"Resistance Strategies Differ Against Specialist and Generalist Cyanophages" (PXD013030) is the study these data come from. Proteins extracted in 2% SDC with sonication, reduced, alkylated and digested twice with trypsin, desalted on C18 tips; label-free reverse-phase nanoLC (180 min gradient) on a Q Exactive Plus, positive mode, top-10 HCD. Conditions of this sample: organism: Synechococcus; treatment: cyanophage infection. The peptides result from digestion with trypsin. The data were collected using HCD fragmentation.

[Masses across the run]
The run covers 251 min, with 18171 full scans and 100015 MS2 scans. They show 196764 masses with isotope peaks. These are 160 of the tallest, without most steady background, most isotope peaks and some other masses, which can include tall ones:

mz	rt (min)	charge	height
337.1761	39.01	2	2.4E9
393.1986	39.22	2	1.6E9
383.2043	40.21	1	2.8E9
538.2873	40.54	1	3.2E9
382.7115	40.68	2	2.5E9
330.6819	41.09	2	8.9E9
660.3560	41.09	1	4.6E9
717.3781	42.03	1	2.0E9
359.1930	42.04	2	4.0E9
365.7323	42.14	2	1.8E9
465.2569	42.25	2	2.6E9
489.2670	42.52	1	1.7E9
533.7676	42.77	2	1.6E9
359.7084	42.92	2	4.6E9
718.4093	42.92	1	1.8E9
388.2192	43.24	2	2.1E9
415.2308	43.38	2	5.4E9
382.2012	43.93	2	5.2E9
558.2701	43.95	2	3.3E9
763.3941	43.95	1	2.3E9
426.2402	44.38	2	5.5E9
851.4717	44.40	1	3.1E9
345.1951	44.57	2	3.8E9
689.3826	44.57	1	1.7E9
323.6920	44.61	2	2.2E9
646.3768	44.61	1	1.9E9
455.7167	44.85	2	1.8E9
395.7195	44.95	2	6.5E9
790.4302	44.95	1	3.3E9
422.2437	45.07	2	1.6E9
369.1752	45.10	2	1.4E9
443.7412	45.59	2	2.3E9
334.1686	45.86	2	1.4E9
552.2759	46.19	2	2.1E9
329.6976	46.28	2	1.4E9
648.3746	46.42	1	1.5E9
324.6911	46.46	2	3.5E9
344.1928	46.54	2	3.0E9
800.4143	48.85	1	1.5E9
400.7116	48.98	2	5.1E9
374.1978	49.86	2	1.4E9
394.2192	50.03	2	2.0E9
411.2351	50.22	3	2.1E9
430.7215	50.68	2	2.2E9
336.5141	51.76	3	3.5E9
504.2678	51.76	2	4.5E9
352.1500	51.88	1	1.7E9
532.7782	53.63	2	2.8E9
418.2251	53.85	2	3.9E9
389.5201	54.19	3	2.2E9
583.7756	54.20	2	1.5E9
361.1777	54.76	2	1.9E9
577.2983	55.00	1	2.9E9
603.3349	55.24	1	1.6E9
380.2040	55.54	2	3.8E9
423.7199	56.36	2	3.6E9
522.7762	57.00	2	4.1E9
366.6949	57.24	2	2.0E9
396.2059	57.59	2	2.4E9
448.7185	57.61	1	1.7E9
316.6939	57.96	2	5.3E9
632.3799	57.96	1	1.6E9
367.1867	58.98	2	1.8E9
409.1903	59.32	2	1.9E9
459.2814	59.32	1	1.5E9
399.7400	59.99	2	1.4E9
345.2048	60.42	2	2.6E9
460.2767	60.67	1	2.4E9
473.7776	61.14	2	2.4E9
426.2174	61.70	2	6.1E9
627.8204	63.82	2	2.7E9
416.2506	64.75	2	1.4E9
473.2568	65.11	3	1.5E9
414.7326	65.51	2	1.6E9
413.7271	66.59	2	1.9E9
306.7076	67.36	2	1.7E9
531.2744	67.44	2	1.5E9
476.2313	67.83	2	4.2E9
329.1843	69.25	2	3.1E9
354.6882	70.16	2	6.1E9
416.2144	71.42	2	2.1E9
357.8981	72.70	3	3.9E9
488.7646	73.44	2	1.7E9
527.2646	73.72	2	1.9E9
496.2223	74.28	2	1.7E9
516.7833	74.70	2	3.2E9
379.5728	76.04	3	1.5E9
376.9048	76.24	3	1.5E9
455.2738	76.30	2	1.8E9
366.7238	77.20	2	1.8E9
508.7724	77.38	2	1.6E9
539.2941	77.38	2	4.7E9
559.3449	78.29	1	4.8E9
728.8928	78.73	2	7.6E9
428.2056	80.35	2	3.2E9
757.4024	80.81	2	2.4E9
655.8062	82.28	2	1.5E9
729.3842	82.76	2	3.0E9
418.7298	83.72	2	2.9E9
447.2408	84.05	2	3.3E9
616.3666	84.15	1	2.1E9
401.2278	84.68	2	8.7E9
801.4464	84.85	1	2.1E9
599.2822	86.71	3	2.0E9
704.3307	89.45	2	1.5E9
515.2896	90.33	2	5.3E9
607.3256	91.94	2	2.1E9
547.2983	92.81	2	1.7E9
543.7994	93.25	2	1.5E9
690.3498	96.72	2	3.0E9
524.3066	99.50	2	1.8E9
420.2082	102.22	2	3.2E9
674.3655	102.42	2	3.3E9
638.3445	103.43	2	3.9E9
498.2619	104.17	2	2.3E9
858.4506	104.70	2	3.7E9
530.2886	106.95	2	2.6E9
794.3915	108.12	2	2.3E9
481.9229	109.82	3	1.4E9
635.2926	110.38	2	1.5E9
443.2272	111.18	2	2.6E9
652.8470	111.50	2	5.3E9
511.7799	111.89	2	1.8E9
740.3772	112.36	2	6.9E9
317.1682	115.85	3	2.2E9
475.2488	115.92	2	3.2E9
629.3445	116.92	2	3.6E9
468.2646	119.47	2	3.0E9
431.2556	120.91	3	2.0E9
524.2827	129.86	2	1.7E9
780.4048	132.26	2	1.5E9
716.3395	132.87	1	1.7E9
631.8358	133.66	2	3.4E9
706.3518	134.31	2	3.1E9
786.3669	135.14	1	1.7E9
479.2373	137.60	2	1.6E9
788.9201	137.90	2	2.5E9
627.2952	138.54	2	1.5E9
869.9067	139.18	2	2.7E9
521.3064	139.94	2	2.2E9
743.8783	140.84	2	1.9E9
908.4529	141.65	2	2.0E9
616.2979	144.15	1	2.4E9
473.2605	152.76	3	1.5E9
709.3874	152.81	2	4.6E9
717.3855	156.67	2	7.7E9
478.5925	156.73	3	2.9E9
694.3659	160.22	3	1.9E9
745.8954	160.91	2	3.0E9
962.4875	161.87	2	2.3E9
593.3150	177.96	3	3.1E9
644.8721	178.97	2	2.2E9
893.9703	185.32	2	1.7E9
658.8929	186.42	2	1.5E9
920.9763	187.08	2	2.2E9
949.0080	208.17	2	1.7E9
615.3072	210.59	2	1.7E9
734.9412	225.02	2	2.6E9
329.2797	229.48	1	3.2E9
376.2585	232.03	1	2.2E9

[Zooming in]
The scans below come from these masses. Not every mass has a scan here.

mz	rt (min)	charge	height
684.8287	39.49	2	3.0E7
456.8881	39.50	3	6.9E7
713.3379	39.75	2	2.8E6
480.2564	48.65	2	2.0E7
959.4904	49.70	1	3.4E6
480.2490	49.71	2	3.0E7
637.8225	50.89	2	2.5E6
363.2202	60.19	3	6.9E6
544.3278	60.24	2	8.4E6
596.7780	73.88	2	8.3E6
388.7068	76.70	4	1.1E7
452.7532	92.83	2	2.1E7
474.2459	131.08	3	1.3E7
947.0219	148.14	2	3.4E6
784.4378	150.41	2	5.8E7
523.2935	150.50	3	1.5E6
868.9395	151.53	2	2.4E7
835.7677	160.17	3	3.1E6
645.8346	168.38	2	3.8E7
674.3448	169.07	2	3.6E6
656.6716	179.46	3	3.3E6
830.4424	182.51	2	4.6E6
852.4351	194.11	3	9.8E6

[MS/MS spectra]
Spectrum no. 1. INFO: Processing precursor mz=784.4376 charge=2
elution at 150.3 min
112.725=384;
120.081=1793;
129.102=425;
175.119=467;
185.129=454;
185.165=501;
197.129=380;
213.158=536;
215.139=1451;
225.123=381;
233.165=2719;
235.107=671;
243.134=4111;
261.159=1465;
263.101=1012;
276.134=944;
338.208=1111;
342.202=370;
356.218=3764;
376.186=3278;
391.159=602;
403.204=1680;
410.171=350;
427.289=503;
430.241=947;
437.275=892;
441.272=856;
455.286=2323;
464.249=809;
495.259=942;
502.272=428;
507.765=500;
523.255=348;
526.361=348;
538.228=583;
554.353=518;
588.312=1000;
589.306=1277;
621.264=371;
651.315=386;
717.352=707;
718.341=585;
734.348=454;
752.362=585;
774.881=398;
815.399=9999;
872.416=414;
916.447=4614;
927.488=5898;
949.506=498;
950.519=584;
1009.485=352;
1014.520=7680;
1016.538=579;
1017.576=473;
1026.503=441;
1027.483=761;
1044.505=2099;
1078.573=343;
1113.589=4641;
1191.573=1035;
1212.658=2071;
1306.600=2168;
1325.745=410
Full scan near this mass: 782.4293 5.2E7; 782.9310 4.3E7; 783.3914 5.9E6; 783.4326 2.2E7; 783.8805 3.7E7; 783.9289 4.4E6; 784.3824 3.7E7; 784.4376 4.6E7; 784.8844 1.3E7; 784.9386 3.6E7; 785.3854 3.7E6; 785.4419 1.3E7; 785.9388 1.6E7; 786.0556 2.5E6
Peptide: ELIVVSPIEGTPASR (99%)
Interpreted peaks: 1014.520 = y10, 927.488 = y9, 1113.589 = y11, 243.134 = b2, 356.218 = b3, 455.286 = b4, 1212.658 = y12, 215.139 = a2, 338.208 = b3-H2O, 588.312 = y6, 430.241 = y4, 437.275 = b4-H2O, 464.249 = y9^2+, 717.352 = y7, 213.158 = IV internal, 554.353 = b5, 427.289 = a4, 185.165 = IV-CO internal, 507.765 = y10^2+, 175.119 = y1, 1325.745 = y13, 225.123 = b2-H2O, 526.361 = a5
Probably co-isolated: IFDFQTPESVGGNR, charge 2, m/z 783.88; its peaks: 261.159 = b2, 376.186 = b3, 403.204 = y4, 502.272 = y5, 523.255 = b4, 589.306 = y6, 651.315 = b5, 752.362 = b6, 815.399 = y8, 916.447 = y9, 1044.505 = y10, 1191.573 = y11, 1306.600 = y12

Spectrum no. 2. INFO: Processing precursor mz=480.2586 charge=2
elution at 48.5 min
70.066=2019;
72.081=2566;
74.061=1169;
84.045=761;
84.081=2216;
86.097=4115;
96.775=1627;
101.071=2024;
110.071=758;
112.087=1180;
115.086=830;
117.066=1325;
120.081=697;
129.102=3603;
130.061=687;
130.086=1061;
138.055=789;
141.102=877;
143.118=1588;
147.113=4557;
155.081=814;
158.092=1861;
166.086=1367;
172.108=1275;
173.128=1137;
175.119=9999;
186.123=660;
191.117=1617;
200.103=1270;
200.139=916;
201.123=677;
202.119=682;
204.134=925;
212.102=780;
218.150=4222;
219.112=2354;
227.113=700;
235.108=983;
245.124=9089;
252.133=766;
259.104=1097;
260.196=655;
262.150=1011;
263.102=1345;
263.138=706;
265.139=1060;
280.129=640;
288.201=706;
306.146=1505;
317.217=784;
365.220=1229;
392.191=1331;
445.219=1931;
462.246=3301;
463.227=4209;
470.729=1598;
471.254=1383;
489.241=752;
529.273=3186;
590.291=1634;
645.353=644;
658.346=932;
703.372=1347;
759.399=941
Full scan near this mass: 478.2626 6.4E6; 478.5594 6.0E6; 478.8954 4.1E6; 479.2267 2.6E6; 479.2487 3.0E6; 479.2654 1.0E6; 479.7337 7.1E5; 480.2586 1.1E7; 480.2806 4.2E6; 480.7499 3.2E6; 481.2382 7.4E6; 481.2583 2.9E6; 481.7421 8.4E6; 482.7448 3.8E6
Peptide: unknown

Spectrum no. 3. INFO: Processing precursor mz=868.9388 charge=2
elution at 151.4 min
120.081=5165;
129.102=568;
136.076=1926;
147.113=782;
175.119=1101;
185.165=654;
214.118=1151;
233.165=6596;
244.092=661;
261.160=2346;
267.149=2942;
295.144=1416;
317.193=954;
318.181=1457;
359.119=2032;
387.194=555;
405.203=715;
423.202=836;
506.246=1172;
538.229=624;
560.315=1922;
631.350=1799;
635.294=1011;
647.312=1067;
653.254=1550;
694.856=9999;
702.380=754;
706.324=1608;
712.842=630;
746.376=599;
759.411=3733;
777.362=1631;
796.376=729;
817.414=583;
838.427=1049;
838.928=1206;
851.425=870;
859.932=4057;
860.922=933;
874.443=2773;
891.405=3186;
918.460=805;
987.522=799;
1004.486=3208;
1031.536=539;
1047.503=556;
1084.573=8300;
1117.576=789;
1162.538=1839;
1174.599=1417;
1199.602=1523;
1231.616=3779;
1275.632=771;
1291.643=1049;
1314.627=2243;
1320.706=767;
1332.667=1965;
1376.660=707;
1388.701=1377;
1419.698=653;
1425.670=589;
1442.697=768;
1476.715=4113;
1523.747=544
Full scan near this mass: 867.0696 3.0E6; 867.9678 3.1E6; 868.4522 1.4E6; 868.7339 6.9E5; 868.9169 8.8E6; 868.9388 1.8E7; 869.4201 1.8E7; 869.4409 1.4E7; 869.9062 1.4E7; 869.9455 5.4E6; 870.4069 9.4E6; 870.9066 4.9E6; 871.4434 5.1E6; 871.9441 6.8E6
Peptide: FIGSTGGLLNAAETEEK (99%)
Interpreted peaks: 1084.573 = b12-H2O, 233.165 = a2, 120.081 = imm F, 1476.715 = y15, 859.932 = precursor-H2O^2+, 1231.616 = b13, 1004.486 = y9, 891.405 = y8, 261.160 = b2, 1332.667 = b14, 777.362 = y7, 706.324 = y6, 318.181 = b3, 1174.599 = y11, 506.246 = y4, 635.294 = y5, 1117.576 = y10, 147.113 = y1, 405.203 = y3, 1419.698 = y14, 129.102 = y1-H2O, 1031.536 = b11

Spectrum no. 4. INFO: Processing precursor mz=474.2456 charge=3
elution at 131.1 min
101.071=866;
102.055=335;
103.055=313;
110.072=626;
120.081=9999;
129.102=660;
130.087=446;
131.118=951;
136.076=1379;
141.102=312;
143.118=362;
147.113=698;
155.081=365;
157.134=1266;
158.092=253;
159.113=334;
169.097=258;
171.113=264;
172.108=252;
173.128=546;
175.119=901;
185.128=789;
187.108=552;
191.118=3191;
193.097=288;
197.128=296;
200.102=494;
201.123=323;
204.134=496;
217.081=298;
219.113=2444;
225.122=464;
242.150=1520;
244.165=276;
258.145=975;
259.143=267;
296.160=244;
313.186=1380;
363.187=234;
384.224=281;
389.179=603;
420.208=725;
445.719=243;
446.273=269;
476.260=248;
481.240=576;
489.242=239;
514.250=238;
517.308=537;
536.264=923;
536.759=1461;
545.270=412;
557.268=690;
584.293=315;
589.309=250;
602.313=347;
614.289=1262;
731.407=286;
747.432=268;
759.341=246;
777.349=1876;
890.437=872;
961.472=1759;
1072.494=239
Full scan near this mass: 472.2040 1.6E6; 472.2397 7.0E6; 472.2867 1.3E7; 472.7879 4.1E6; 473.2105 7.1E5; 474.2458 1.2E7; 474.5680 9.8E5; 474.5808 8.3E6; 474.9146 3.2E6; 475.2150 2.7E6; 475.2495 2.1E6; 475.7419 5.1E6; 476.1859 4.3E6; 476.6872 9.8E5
Peptide: FALQALYGH[Carbamidomethyl]SEK (70%) or FALQALYGHSE[Carbamidomethyl]K (5%)
Interpreted peaks (best match): 120.081 = imm F, 191.118 = a2, 219.113 = b2, 777.349 = y6, 961.472 = y8, 242.150 = LQ internal, 536.759 = y9-NH3^2+, 313.186 = ALQ internal, 136.076 = imm Y, 157.134 = AL-CO internal, 614.289 = y5, 258.145 = y2-H2O, 536.264 = y9-H2O^2+, 890.437 = y7, 101.071 = imm Q, 185.128 = AL internal, 147.113 = y1, 557.268 = y4, 129.102 = y1-H2O, 110.072 = imm H, 389.179 = y6^2+, 481.240 = y8^2+, 200.102 = QA internal, 130.087 = y1-NH3, 545.270 = y9^2+, 102.055 = imm E, 217.081 = SE internal, 384.224 = ALQA internal, 172.108 = QA-CO internal, 759.341 = y6-H2O, 445.719 = y7^2+, 1072.494 = y9-NH3, 363.187 = y3

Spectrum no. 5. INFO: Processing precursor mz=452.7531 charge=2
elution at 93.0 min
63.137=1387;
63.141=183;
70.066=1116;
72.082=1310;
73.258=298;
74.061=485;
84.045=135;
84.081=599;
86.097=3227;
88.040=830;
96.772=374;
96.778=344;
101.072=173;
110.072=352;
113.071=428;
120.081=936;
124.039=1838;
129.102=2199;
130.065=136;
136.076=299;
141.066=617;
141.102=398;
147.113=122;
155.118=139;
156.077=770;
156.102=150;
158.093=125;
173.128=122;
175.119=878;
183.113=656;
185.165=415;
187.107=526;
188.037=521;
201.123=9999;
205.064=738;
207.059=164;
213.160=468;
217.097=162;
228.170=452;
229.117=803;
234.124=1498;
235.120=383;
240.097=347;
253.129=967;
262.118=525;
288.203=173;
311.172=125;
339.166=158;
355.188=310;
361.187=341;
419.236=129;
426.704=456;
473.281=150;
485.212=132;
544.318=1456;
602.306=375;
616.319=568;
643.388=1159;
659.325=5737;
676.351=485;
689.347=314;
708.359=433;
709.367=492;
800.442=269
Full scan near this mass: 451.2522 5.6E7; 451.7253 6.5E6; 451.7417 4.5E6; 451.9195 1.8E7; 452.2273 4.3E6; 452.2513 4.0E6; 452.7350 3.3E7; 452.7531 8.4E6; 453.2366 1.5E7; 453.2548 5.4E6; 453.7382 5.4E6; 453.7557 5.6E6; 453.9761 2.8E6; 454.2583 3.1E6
Peptide: NFVAQGLR (98%)
Interpreted peaks: 86.097 = imm L/I, 234.124 = a2, 544.318 = y5, 72.082 = imm V, 643.388 = y6, 120.081 = imm F, 175.119 = y1, 262.118 = b2, 361.187 = b3, 101.072 = imm Q, 288.203 = y2, 473.281 = y4, 84.045 = imm Q-NH3, 158.093 = y1-NH3

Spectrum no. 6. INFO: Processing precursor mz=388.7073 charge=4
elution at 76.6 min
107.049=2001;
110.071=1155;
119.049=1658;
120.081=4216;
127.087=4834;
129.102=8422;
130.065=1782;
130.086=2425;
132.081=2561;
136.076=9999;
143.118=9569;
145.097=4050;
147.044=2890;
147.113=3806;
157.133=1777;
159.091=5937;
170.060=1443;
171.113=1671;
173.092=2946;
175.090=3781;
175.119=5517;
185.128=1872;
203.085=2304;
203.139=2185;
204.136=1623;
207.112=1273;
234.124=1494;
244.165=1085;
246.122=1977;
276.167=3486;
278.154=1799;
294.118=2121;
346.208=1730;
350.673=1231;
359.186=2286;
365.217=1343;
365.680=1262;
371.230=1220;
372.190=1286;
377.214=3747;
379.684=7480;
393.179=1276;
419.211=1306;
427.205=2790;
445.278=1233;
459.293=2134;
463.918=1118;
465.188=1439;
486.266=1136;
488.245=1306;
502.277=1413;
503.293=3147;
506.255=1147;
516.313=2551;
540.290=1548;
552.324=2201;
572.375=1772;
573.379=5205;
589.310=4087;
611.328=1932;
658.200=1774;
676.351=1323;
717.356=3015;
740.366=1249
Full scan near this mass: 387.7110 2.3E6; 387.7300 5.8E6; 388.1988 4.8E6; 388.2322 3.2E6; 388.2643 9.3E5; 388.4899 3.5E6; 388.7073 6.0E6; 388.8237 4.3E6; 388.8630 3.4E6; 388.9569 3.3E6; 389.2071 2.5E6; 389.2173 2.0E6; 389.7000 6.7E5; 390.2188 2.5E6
Peptide: YANRPLPEALHDR (85%)
Interpreted peaks: 136.076 = imm Y, 175.119 = y1, 427.205 = y3, 611.328 = y5, 540.290 = y4, 419.211 = y7^2+, 207.112 = a2, 740.366 = y6, 110.071 = imm H

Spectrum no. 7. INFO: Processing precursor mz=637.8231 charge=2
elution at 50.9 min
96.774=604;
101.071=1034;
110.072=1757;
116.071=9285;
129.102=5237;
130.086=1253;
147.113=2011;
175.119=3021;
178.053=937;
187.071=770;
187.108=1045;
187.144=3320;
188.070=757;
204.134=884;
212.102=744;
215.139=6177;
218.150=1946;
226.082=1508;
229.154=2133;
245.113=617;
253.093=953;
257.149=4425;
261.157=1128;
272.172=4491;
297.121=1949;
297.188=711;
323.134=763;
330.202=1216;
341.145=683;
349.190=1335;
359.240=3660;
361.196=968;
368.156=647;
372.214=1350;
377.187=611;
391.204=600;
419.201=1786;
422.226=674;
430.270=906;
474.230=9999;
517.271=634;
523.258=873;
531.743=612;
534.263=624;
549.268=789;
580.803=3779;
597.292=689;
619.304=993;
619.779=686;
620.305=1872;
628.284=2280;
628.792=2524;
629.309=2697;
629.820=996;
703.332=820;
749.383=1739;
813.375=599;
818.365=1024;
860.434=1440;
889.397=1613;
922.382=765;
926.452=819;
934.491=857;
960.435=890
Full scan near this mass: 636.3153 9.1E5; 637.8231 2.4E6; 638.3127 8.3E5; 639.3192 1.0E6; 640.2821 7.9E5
Peptide: NPEK[Carbamidomethyl]SEAIMAK (75%)
Interpreted peaks: 129.102 = y1-H2O, 580.803 = y10^2+, 629.309 = precursor-NH3^2+, 147.113 = y1, 218.150 = y2, 749.383 = y7, 349.190 = y3, 130.086 = y1-NH3, 934.491 = y8, 926.452 = b8, 323.134 = b3-H2O, 212.102 = b2, 341.145 = b3, 813.375 = b7

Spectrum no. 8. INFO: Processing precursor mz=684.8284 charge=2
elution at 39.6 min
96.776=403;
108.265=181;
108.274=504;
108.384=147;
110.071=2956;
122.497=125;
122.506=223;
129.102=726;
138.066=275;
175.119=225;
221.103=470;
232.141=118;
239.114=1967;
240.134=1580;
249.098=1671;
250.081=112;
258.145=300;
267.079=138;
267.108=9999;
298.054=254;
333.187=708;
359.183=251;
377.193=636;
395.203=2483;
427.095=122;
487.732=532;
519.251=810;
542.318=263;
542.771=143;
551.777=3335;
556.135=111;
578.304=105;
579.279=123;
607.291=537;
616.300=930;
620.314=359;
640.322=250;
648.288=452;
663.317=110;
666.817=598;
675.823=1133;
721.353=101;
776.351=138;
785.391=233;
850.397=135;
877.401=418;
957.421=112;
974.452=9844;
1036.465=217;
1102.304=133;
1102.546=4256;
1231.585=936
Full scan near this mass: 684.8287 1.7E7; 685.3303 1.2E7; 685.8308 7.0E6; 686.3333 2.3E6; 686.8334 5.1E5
Peptide: HEKPTQEGETGR (99%)
Interpreted peaks: 267.108 = b2, 974.452 = y9, 1102.546 = y10, 551.777 = y10^2+, 110.071 = imm H, 395.203 = b3, 239.114 = a2, 249.098 = b2-H2O, 240.134 = EK-H2O internal, 675.823 = precursor-H2O^2+, 1231.585 = y11, 616.300 = y11^2+, 519.251 = y5, 333.187 = y3, 377.193 = b3-H2O, 607.291 = y11-H2O^2+, 487.732 = y9^2+, 648.288 = y6, 877.401 = y8, 258.145 = EK internal, 175.119 = y1, 1036.465 = b9, 542.771 = y10-H2O^2+, 776.351 = y7, 850.397 = b7, 232.141 = y2, 957.421 = y9-NH3, 721.353 = b6

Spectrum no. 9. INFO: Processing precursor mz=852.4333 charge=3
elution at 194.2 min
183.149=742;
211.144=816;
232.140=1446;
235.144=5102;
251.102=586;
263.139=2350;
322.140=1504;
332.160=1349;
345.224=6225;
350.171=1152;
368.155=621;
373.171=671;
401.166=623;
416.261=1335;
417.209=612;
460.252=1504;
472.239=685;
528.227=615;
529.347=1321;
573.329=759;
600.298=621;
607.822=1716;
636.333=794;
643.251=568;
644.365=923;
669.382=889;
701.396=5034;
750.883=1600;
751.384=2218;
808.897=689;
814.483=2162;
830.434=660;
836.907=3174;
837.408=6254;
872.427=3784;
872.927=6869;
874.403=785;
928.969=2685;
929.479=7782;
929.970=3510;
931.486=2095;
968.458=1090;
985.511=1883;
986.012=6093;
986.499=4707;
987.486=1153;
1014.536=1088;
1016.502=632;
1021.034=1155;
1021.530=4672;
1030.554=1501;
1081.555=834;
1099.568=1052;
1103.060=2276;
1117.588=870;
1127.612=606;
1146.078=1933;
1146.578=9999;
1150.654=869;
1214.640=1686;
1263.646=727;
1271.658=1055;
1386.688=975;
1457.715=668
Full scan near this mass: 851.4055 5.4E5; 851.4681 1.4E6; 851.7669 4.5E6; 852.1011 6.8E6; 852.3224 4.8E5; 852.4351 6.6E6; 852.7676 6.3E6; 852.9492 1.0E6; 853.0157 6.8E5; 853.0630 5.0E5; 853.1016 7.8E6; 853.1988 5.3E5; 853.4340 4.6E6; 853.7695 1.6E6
Peptide: YVSYALLAGDASVLQDRC[Carbamidomethyl]LNGLR via the M+1 peak (90%)
Interpreted peaks: 1146.578 = y21^2+, 929.479 = y17^2+, 872.927 = y16^2+, 837.408 = y15^2+, 345.224 = y3, 986.012 = y18^2+, 235.144 = a2, 1021.530 = y19^2+, 263.139 = b2, 1103.060 = y20^2+, 751.384 = y13^2+, 985.511 = y8-H2O, 332.160 = b3-H2O, 350.171 = b3, 808.897 = y14^2+

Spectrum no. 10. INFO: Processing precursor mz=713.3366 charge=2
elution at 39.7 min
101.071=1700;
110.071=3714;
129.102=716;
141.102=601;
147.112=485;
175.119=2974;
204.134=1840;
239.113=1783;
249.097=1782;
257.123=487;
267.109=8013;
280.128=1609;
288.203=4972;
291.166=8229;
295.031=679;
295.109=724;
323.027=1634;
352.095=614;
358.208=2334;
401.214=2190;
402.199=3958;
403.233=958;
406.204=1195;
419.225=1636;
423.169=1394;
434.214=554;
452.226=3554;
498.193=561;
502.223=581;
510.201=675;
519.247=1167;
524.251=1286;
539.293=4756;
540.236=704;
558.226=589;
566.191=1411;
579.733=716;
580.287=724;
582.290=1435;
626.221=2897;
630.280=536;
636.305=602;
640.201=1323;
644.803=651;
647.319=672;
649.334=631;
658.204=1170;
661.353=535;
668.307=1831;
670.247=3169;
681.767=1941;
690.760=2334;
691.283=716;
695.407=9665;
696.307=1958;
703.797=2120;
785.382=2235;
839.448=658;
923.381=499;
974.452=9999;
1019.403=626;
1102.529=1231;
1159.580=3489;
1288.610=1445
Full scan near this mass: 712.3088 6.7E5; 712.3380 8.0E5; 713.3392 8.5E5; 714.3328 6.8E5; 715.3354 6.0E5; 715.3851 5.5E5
Peptide: HEK[Carbamidomethyl]PTQEGETGR (40%)
Interpreted peaks: 974.452 = y9, 267.109 = b2, 110.071 = imm H, 452.226 = b3, 1159.580 = y10, 175.119 = y1, 239.113 = a2, 249.097 = b2-H2O, 101.071 = imm Q, 1288.610 = y11, 519.247 = y5, 580.287 = y10^2+, 644.803 = y11^2+, 636.305 = y11-NH3^2+, 502.223 = y5-NH3, 434.214 = b3-H2O, 630.280 = y6-H2O

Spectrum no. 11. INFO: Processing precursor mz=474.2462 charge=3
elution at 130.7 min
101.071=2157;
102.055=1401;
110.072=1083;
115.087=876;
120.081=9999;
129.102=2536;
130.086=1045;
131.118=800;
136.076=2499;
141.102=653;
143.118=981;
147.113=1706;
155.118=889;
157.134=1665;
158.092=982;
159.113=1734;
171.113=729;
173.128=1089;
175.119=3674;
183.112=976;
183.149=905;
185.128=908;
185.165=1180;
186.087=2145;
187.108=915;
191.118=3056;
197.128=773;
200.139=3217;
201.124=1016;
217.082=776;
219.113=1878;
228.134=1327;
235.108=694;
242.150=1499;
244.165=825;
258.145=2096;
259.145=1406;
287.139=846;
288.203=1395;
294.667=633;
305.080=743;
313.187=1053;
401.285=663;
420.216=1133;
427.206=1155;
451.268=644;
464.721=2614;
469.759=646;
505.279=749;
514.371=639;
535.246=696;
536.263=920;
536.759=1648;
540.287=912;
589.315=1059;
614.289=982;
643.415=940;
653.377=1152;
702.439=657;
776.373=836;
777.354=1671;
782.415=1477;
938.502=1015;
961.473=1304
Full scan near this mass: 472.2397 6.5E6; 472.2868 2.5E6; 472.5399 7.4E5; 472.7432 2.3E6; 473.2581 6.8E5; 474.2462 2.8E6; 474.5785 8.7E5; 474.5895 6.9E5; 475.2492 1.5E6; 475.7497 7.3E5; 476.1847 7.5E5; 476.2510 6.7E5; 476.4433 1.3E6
Peptide: FALQALYGH[Carbamidomethyl]SEK (60%) or FALQALYGHSE[Carbamidomethyl]K (10%)
Interpreted peaks (best match): 120.081 = imm F, 191.118 = a2, 129.102 = y1-H2O, 136.076 = imm Y, 101.071 = imm Q, 258.145 = y2-H2O, 219.113 = b2, 147.113 = y1, 777.354 = y6, 536.759 = y9-NH3^2+, 102.055 = imm E, 961.473 = y8, 110.072 = imm H, 313.187 = ALQ internal, 130.086 = y1-NH3, 614.289 = y5, 536.263 = y9-H2O^2+

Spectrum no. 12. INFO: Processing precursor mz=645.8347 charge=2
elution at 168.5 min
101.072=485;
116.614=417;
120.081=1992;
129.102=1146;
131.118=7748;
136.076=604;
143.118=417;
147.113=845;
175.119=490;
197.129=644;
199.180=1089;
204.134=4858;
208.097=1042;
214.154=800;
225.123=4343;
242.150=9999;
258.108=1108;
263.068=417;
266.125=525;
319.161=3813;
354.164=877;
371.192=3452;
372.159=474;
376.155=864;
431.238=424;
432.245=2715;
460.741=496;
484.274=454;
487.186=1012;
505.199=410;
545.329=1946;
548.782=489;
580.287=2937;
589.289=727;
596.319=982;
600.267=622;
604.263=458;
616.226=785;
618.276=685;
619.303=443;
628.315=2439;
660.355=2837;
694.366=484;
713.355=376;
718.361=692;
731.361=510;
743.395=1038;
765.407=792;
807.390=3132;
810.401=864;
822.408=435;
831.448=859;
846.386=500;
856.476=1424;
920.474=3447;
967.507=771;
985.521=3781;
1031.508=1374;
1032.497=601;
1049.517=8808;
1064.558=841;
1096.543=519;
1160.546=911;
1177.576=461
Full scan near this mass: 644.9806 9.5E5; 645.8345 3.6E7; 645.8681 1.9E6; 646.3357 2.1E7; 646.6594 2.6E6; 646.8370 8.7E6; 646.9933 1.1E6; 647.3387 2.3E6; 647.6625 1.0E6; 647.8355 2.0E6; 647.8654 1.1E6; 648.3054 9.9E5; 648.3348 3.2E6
Peptide: LQELM[Oxidation]DLLDGK (99%)
Interpreted peaks: 242.150 = b2, 1049.517 = y9, 204.134 = y2, 225.123 = b2-NH3, 319.161 = y3, 985.521 = y9-CH4SO, 371.192 = b3, 920.474 = y8, 807.390 = y7, 580.287 = y10-H2O^2+, 660.355 = y6, 432.245 = y4, 545.329 = y5, 856.476 = y8-CH4SO, 1031.508 = y9-H2O, 129.102 = y1-H2O, 258.108 = QE internal, 743.395 = y7-CH4SO, 1160.546 = y10-NH3, 354.164 = b3-NH3, 376.155 = LM[Oxidation]D internal, 147.113 = y1, 214.154 = a2, 589.289 = y10^2+, 1032.497 = y9-NH3, 460.741 = y8^2+, 101.072 = imm Q, 1177.576 = y10, 484.274 = b4, 263.068 = M[Oxidation]D internal, 505.199 = ELM[Oxidation]D internal

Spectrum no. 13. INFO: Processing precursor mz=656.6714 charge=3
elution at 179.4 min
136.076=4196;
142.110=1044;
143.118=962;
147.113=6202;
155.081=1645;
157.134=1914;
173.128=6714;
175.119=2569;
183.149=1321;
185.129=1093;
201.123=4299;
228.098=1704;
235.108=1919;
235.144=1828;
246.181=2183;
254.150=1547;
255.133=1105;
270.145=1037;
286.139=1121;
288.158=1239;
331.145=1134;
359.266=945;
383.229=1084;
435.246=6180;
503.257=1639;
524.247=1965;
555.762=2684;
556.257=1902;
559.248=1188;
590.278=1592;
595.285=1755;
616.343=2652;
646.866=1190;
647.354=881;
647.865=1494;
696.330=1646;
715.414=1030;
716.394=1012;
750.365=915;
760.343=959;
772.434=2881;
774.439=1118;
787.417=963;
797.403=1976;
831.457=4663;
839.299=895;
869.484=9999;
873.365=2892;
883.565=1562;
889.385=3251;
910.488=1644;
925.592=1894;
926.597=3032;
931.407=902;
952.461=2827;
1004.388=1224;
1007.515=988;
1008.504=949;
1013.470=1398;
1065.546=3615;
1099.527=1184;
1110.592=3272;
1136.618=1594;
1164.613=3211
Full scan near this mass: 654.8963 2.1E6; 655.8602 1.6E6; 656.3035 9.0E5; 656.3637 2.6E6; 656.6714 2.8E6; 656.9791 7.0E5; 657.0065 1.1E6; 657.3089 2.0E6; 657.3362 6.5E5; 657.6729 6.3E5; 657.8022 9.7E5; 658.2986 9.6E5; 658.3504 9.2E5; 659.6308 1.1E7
Peptide: IGC[Carbamidomethyl]PQGFEPLPGVLEQAR (99%)
Interpreted peaks: 869.484 = y8, 435.246 = y8^2+, 889.385 = b8, 772.434 = y7, 616.343 = y5, 175.119 = y1, 556.257 = b5, 503.257 = y4, 254.150 = PGV internal, 559.248 = PQGFE internal, 1099.527 = b10, 331.145 = b3, 715.414 = y6, 143.118 = a2, 760.343 = b7

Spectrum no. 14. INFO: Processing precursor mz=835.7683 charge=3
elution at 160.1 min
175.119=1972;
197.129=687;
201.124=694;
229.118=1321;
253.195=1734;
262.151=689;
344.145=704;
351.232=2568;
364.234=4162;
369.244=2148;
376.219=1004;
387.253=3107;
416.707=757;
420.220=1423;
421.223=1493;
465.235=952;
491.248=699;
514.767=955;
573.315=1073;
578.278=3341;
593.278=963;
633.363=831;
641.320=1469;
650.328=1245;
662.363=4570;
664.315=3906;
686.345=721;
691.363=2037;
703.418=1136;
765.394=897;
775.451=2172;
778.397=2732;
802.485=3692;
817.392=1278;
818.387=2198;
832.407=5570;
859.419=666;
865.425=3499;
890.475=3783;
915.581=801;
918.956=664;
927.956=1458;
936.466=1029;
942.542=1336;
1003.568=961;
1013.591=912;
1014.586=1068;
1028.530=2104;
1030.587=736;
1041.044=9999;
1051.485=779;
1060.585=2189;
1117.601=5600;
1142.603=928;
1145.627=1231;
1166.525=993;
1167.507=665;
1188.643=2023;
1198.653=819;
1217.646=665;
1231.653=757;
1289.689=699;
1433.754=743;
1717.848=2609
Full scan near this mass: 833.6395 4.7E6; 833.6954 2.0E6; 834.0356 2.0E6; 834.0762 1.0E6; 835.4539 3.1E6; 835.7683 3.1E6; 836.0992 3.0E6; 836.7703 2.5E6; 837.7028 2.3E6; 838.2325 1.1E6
Peptide: HQQQAAPAPVSTTAGGIDLPGFVSR (99%)
Interpreted peaks: 1117.601 = y11, 832.407 = b8, 662.363 = y6, 664.315 = b6, 890.475 = y8, 1060.585 = y10, 775.451 = y7, 1028.530 = b10, 1188.643 = y12, 175.119 = y1, 650.328 = b13-H2O^2+, 593.278 = b5, 1003.568 = y9, 514.767 = b10^2+, 465.235 = b9^2+, 416.707 = b8^2+, 686.345 = b14-NH3^2+, 1289.689 = y13, 262.151 = y2

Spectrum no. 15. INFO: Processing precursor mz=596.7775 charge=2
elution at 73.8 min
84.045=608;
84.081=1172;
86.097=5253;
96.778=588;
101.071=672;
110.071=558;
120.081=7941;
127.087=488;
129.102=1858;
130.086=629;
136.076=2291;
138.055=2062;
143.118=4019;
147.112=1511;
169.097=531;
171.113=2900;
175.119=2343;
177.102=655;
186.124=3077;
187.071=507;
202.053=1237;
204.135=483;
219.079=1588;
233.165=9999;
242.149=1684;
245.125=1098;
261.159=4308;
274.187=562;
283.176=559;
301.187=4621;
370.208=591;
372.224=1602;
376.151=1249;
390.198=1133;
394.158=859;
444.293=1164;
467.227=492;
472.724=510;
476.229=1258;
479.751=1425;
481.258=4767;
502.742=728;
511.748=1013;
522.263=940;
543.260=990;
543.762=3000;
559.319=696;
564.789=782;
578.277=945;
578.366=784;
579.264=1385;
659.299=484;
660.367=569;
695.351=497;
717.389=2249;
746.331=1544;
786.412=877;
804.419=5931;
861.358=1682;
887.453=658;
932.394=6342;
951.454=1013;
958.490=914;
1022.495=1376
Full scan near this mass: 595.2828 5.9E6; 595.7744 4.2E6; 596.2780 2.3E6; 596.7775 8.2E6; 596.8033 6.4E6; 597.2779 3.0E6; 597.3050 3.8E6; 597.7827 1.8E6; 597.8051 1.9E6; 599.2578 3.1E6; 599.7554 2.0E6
Peptide: FLADSDGDAPGK (99%)
Interpreted peaks: 233.165 = a2, 120.081 = imm F, 932.394 = y10, 86.097 = imm L/I, 301.187 = y3, 261.159 = b2, 186.124 = y2-H2O, 129.102 = y1-H2O, 861.358 = y9, 372.224 = y4, 746.331 = y8, 147.112 = y1, 84.081 = imm K-NH3, 130.086 = y1-NH3, 283.176 = y3-H2O, 659.299 = y7, 204.135 = y2
Probably co-isolated: AVAM[Oxidation]SGTDGLVR, charge 2, m/z 596.80; its peaks: 171.113 = b2, 175.119 = y1, 242.149 = b3, 274.187 = y2, 444.293 = y4, 559.319 = y5, 660.367 = y6, 717.389 = y7, 804.419 = y8, 951.454 = y9, 1022.495 = y10

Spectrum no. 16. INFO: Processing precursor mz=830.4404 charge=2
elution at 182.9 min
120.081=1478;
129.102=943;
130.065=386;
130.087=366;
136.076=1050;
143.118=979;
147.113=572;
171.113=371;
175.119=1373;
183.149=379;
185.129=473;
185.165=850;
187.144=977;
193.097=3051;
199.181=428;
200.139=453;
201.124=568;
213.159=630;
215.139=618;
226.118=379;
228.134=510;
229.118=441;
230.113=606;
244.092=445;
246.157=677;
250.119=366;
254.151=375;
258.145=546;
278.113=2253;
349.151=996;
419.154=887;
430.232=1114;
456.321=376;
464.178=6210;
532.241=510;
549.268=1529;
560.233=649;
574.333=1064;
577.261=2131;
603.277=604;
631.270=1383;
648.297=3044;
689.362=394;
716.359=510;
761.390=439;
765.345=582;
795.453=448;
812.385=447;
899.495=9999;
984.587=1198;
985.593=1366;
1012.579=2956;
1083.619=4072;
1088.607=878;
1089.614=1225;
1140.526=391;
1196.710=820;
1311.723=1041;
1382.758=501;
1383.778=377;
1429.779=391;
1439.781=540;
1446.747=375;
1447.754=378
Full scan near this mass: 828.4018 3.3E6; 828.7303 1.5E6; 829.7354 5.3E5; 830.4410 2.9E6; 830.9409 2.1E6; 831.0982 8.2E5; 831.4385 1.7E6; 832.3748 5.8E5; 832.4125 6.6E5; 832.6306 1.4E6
Peptide: [Carbamidomethyl]-YGADIALPLDQLSAR (85%)
Interpreted peaks: 899.495 = y8, 464.178 = b4, 1083.619 = y10, 193.097 = a1, 648.297 = b6, 1012.579 = y9, 278.113 = b2, 577.261 = b5, 549.268 = a5, 175.119 = y1, 574.333 = y5, 136.076 = imm Y, 1311.723 = y12, 349.151 = b3, 1196.710 = y11, 246.157 = y2, 201.124 = LS internal, 1439.781 = y14, 1382.758 = y13, 185.129 = IA internal, 244.092 = DQ internal, 229.118 = DI internal, 761.390 = b7, 689.362 = y6, 250.119 = a2

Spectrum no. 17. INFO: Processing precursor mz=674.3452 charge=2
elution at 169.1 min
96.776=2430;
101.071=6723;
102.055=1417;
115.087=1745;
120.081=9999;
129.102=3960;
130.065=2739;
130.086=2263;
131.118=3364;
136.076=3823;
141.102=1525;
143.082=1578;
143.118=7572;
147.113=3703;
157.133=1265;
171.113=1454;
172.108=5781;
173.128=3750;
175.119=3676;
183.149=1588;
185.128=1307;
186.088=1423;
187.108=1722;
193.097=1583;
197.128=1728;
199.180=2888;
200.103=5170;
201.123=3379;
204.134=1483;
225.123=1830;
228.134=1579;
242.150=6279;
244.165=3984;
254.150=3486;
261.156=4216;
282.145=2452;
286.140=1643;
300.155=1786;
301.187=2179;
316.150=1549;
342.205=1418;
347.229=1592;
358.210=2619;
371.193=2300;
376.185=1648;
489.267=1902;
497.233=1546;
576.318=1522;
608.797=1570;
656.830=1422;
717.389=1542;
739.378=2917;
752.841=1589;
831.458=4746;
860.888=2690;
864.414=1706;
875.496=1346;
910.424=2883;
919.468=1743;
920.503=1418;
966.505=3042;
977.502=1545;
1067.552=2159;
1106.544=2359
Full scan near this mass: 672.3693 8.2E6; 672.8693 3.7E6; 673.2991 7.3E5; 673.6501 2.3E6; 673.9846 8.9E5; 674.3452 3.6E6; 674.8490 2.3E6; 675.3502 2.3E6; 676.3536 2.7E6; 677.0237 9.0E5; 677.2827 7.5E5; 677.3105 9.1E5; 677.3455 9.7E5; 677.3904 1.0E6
Compared with scan 12, this peptide measures about 57.02 Da heavier. Shared peaks include that scan's b2, b3, y1 and y2. Shifted by that mass: that scan's y3 to 376.185, y4 to 489.267, y7 to 864.414, y8 to 977.502, y9 to 1106.544.
Peptide: LQELM[Oxidation]DLLD[Carbamidomethyl]GK (65%) or LQELM[Oxidation]DLLDGK[Carbamidomethyl] (5%)
Interpreted peaks (best match): 101.071 = imm Q, 242.150 = b2, 129.102 = y1-H2O, 147.113 = y1, 1106.544 = y9, 371.193 = b3, 130.086 = y1-NH3, 489.267 = y4, 225.123 = b2-NH3, 187.108 = y2-NH3, 864.414 = y7, 376.185 = y3, 608.797 = y10-H2O^2+, 977.502 = y8, 204.134 = y2, 102.055 = imm E

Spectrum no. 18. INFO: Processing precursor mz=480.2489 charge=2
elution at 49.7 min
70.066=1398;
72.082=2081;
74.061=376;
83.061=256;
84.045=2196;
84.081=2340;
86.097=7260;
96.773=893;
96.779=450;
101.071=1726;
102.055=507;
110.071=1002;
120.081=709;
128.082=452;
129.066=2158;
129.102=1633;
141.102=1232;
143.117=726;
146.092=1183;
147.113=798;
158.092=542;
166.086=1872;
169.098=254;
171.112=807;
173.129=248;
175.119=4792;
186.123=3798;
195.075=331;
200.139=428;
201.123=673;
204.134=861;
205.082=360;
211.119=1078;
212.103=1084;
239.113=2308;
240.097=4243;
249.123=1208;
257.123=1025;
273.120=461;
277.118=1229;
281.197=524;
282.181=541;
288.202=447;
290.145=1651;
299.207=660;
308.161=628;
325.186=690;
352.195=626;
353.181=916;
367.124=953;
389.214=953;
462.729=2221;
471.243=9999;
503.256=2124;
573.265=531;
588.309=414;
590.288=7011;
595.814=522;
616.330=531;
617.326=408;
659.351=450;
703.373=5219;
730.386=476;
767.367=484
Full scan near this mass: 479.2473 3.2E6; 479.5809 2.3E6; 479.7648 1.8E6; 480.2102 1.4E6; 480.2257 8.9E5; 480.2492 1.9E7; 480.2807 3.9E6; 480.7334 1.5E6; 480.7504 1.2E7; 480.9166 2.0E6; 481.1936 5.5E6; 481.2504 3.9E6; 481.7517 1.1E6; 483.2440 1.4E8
Peptide: QQLSNVDR (99%)
Interpreted peaks: 471.243 = precursor-H2O^2+, 86.097 = imm L/I, 590.288 = y5, 703.373 = y6, 175.119 = y1, 240.097 = b2-NH3, 239.113 = b2-H2O, 84.045 = imm Q-NH3, 503.256 = y4, 72.082 = imm V, 101.071 = a1, 290.145 = y2, 257.123 = b2, 389.214 = y3, 353.181 = b3-NH3, 201.123 = LS internal, 158.092 = y1-NH3, 573.265 = y5-NH3, 767.367 = b7-H2O, 273.120 = y2-NH3, 173.129 = LS-CO internal

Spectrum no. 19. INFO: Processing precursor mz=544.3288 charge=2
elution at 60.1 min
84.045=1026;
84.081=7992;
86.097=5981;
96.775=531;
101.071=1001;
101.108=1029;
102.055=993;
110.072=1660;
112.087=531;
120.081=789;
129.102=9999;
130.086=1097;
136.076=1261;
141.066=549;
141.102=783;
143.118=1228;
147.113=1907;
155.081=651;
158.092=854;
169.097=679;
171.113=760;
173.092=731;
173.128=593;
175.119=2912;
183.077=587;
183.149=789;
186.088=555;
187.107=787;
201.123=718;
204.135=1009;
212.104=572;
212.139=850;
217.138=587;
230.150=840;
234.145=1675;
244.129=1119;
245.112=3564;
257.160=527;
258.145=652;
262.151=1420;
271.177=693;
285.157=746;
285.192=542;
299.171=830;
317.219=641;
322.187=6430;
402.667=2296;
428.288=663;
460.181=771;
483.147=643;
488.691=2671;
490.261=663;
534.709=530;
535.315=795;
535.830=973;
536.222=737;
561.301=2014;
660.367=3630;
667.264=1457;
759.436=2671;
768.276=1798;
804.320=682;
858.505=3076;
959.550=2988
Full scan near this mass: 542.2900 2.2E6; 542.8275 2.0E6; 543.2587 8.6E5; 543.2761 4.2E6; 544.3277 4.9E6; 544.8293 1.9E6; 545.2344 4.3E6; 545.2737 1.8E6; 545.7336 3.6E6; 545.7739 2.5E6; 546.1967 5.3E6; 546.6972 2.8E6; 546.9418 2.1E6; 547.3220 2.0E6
Peptide: KTVVVAVESR (99%)
Interpreted peaks: 84.081 = imm K-NH3, 660.367 = y6, 858.505 = y8, 959.550 = y9, 175.119 = y1, 759.436 = y7, 561.301 = y5, 262.151 = y2, 101.108 = a1, 84.045 = imm E-H2O, 102.055 = imm E, 158.092 = y1-NH3, 212.139 = b2-H2O, 230.150 = b2, 490.261 = y4, 428.288 = b4, 112.087 = imm R-NH3

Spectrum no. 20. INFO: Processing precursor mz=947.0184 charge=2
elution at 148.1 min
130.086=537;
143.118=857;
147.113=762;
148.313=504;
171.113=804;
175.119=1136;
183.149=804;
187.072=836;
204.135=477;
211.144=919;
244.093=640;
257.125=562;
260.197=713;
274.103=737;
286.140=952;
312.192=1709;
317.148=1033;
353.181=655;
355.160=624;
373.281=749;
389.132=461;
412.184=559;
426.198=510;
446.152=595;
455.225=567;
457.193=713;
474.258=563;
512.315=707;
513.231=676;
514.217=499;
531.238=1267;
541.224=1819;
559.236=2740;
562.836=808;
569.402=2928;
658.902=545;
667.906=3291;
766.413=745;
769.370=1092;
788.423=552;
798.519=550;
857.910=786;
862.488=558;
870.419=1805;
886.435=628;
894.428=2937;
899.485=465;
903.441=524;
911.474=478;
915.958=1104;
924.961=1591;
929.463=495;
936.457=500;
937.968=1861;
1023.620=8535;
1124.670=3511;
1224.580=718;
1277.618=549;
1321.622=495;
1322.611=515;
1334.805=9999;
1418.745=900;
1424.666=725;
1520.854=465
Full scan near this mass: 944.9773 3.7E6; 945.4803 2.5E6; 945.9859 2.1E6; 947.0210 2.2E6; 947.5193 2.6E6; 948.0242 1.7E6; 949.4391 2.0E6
Peptide: GLDSGEPITPQTQPVLLK (99%)
Interpreted peaks: 1334.805 = y12, 1023.620 = y9, 1124.670 = y10, 667.906 = y12^2+, 569.402 = y5, 559.236 = b6, 541.224 = b6-H2O, 870.419 = b9, 312.192 = PIT internal, 531.238 = a6, 769.370 = b8, 286.140 = b3, 211.144 = PI internal, 143.118 = a2, 187.072 = GE internal, 562.836 = y10^2+, 171.113 = b2, 183.149 = PI-CO internal, 147.113 = y1, 373.281 = y3, 274.103 = SGE internal, 260.197 = y2, 512.315 = y9^2+, 355.160 = b4-H2O, 455.225 = PQTQ internal, 412.184 = b5-H2O, 658.902 = y12-H2O^2+, 130.086 = y1-NH3, 389.132 = DSGE internal

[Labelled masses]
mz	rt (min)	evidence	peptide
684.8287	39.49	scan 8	HEKPTQEGETGR
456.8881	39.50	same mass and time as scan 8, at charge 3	HEKPTQEGETGR
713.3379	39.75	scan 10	HEK[Carbamidomethyl]PTQEGETGR (only a guess)
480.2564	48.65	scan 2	unassigned
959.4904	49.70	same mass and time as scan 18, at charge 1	QQLSNVDR
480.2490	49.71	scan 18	QQLSNVDR
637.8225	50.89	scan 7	NPEK[Carbamidomethyl]SEAIMAK (uncertain)
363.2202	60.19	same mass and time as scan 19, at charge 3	KTVVVAVESR
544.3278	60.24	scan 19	KTVVVAVESR
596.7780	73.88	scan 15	FLADSDGDAPGK
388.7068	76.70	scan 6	YANRPLPEALHDR
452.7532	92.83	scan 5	NFVAQGLR
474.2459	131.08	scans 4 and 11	FALQALYGH[Carbamidomethyl]SEK (uncertain)
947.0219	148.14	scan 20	GLDSGEPITPQTQPVLLK
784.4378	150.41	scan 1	ELIVVSPIEGTPASR
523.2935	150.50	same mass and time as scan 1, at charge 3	ELIVVSPIEGTPASR
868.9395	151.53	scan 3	FIGSTGGLLNAAETEEK
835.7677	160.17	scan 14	HQQQAAPAPVSTTAGGIDLPGFVSR
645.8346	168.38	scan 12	LQELM[Oxidation]DLLDGK
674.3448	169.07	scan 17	LQELM[Oxidation]DLLD[Carbamidomethyl]GK (uncertain)
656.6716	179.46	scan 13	IGC[Carbamidomethyl]PQGFEPLPGVLEQAR
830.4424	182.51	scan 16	[Carbamidomethyl]-YGADIALPLDQLSAR
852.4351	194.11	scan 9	YVSYALLAGDASVLQDRC[Carbamidomethyl]LNGLR via the M+1 peak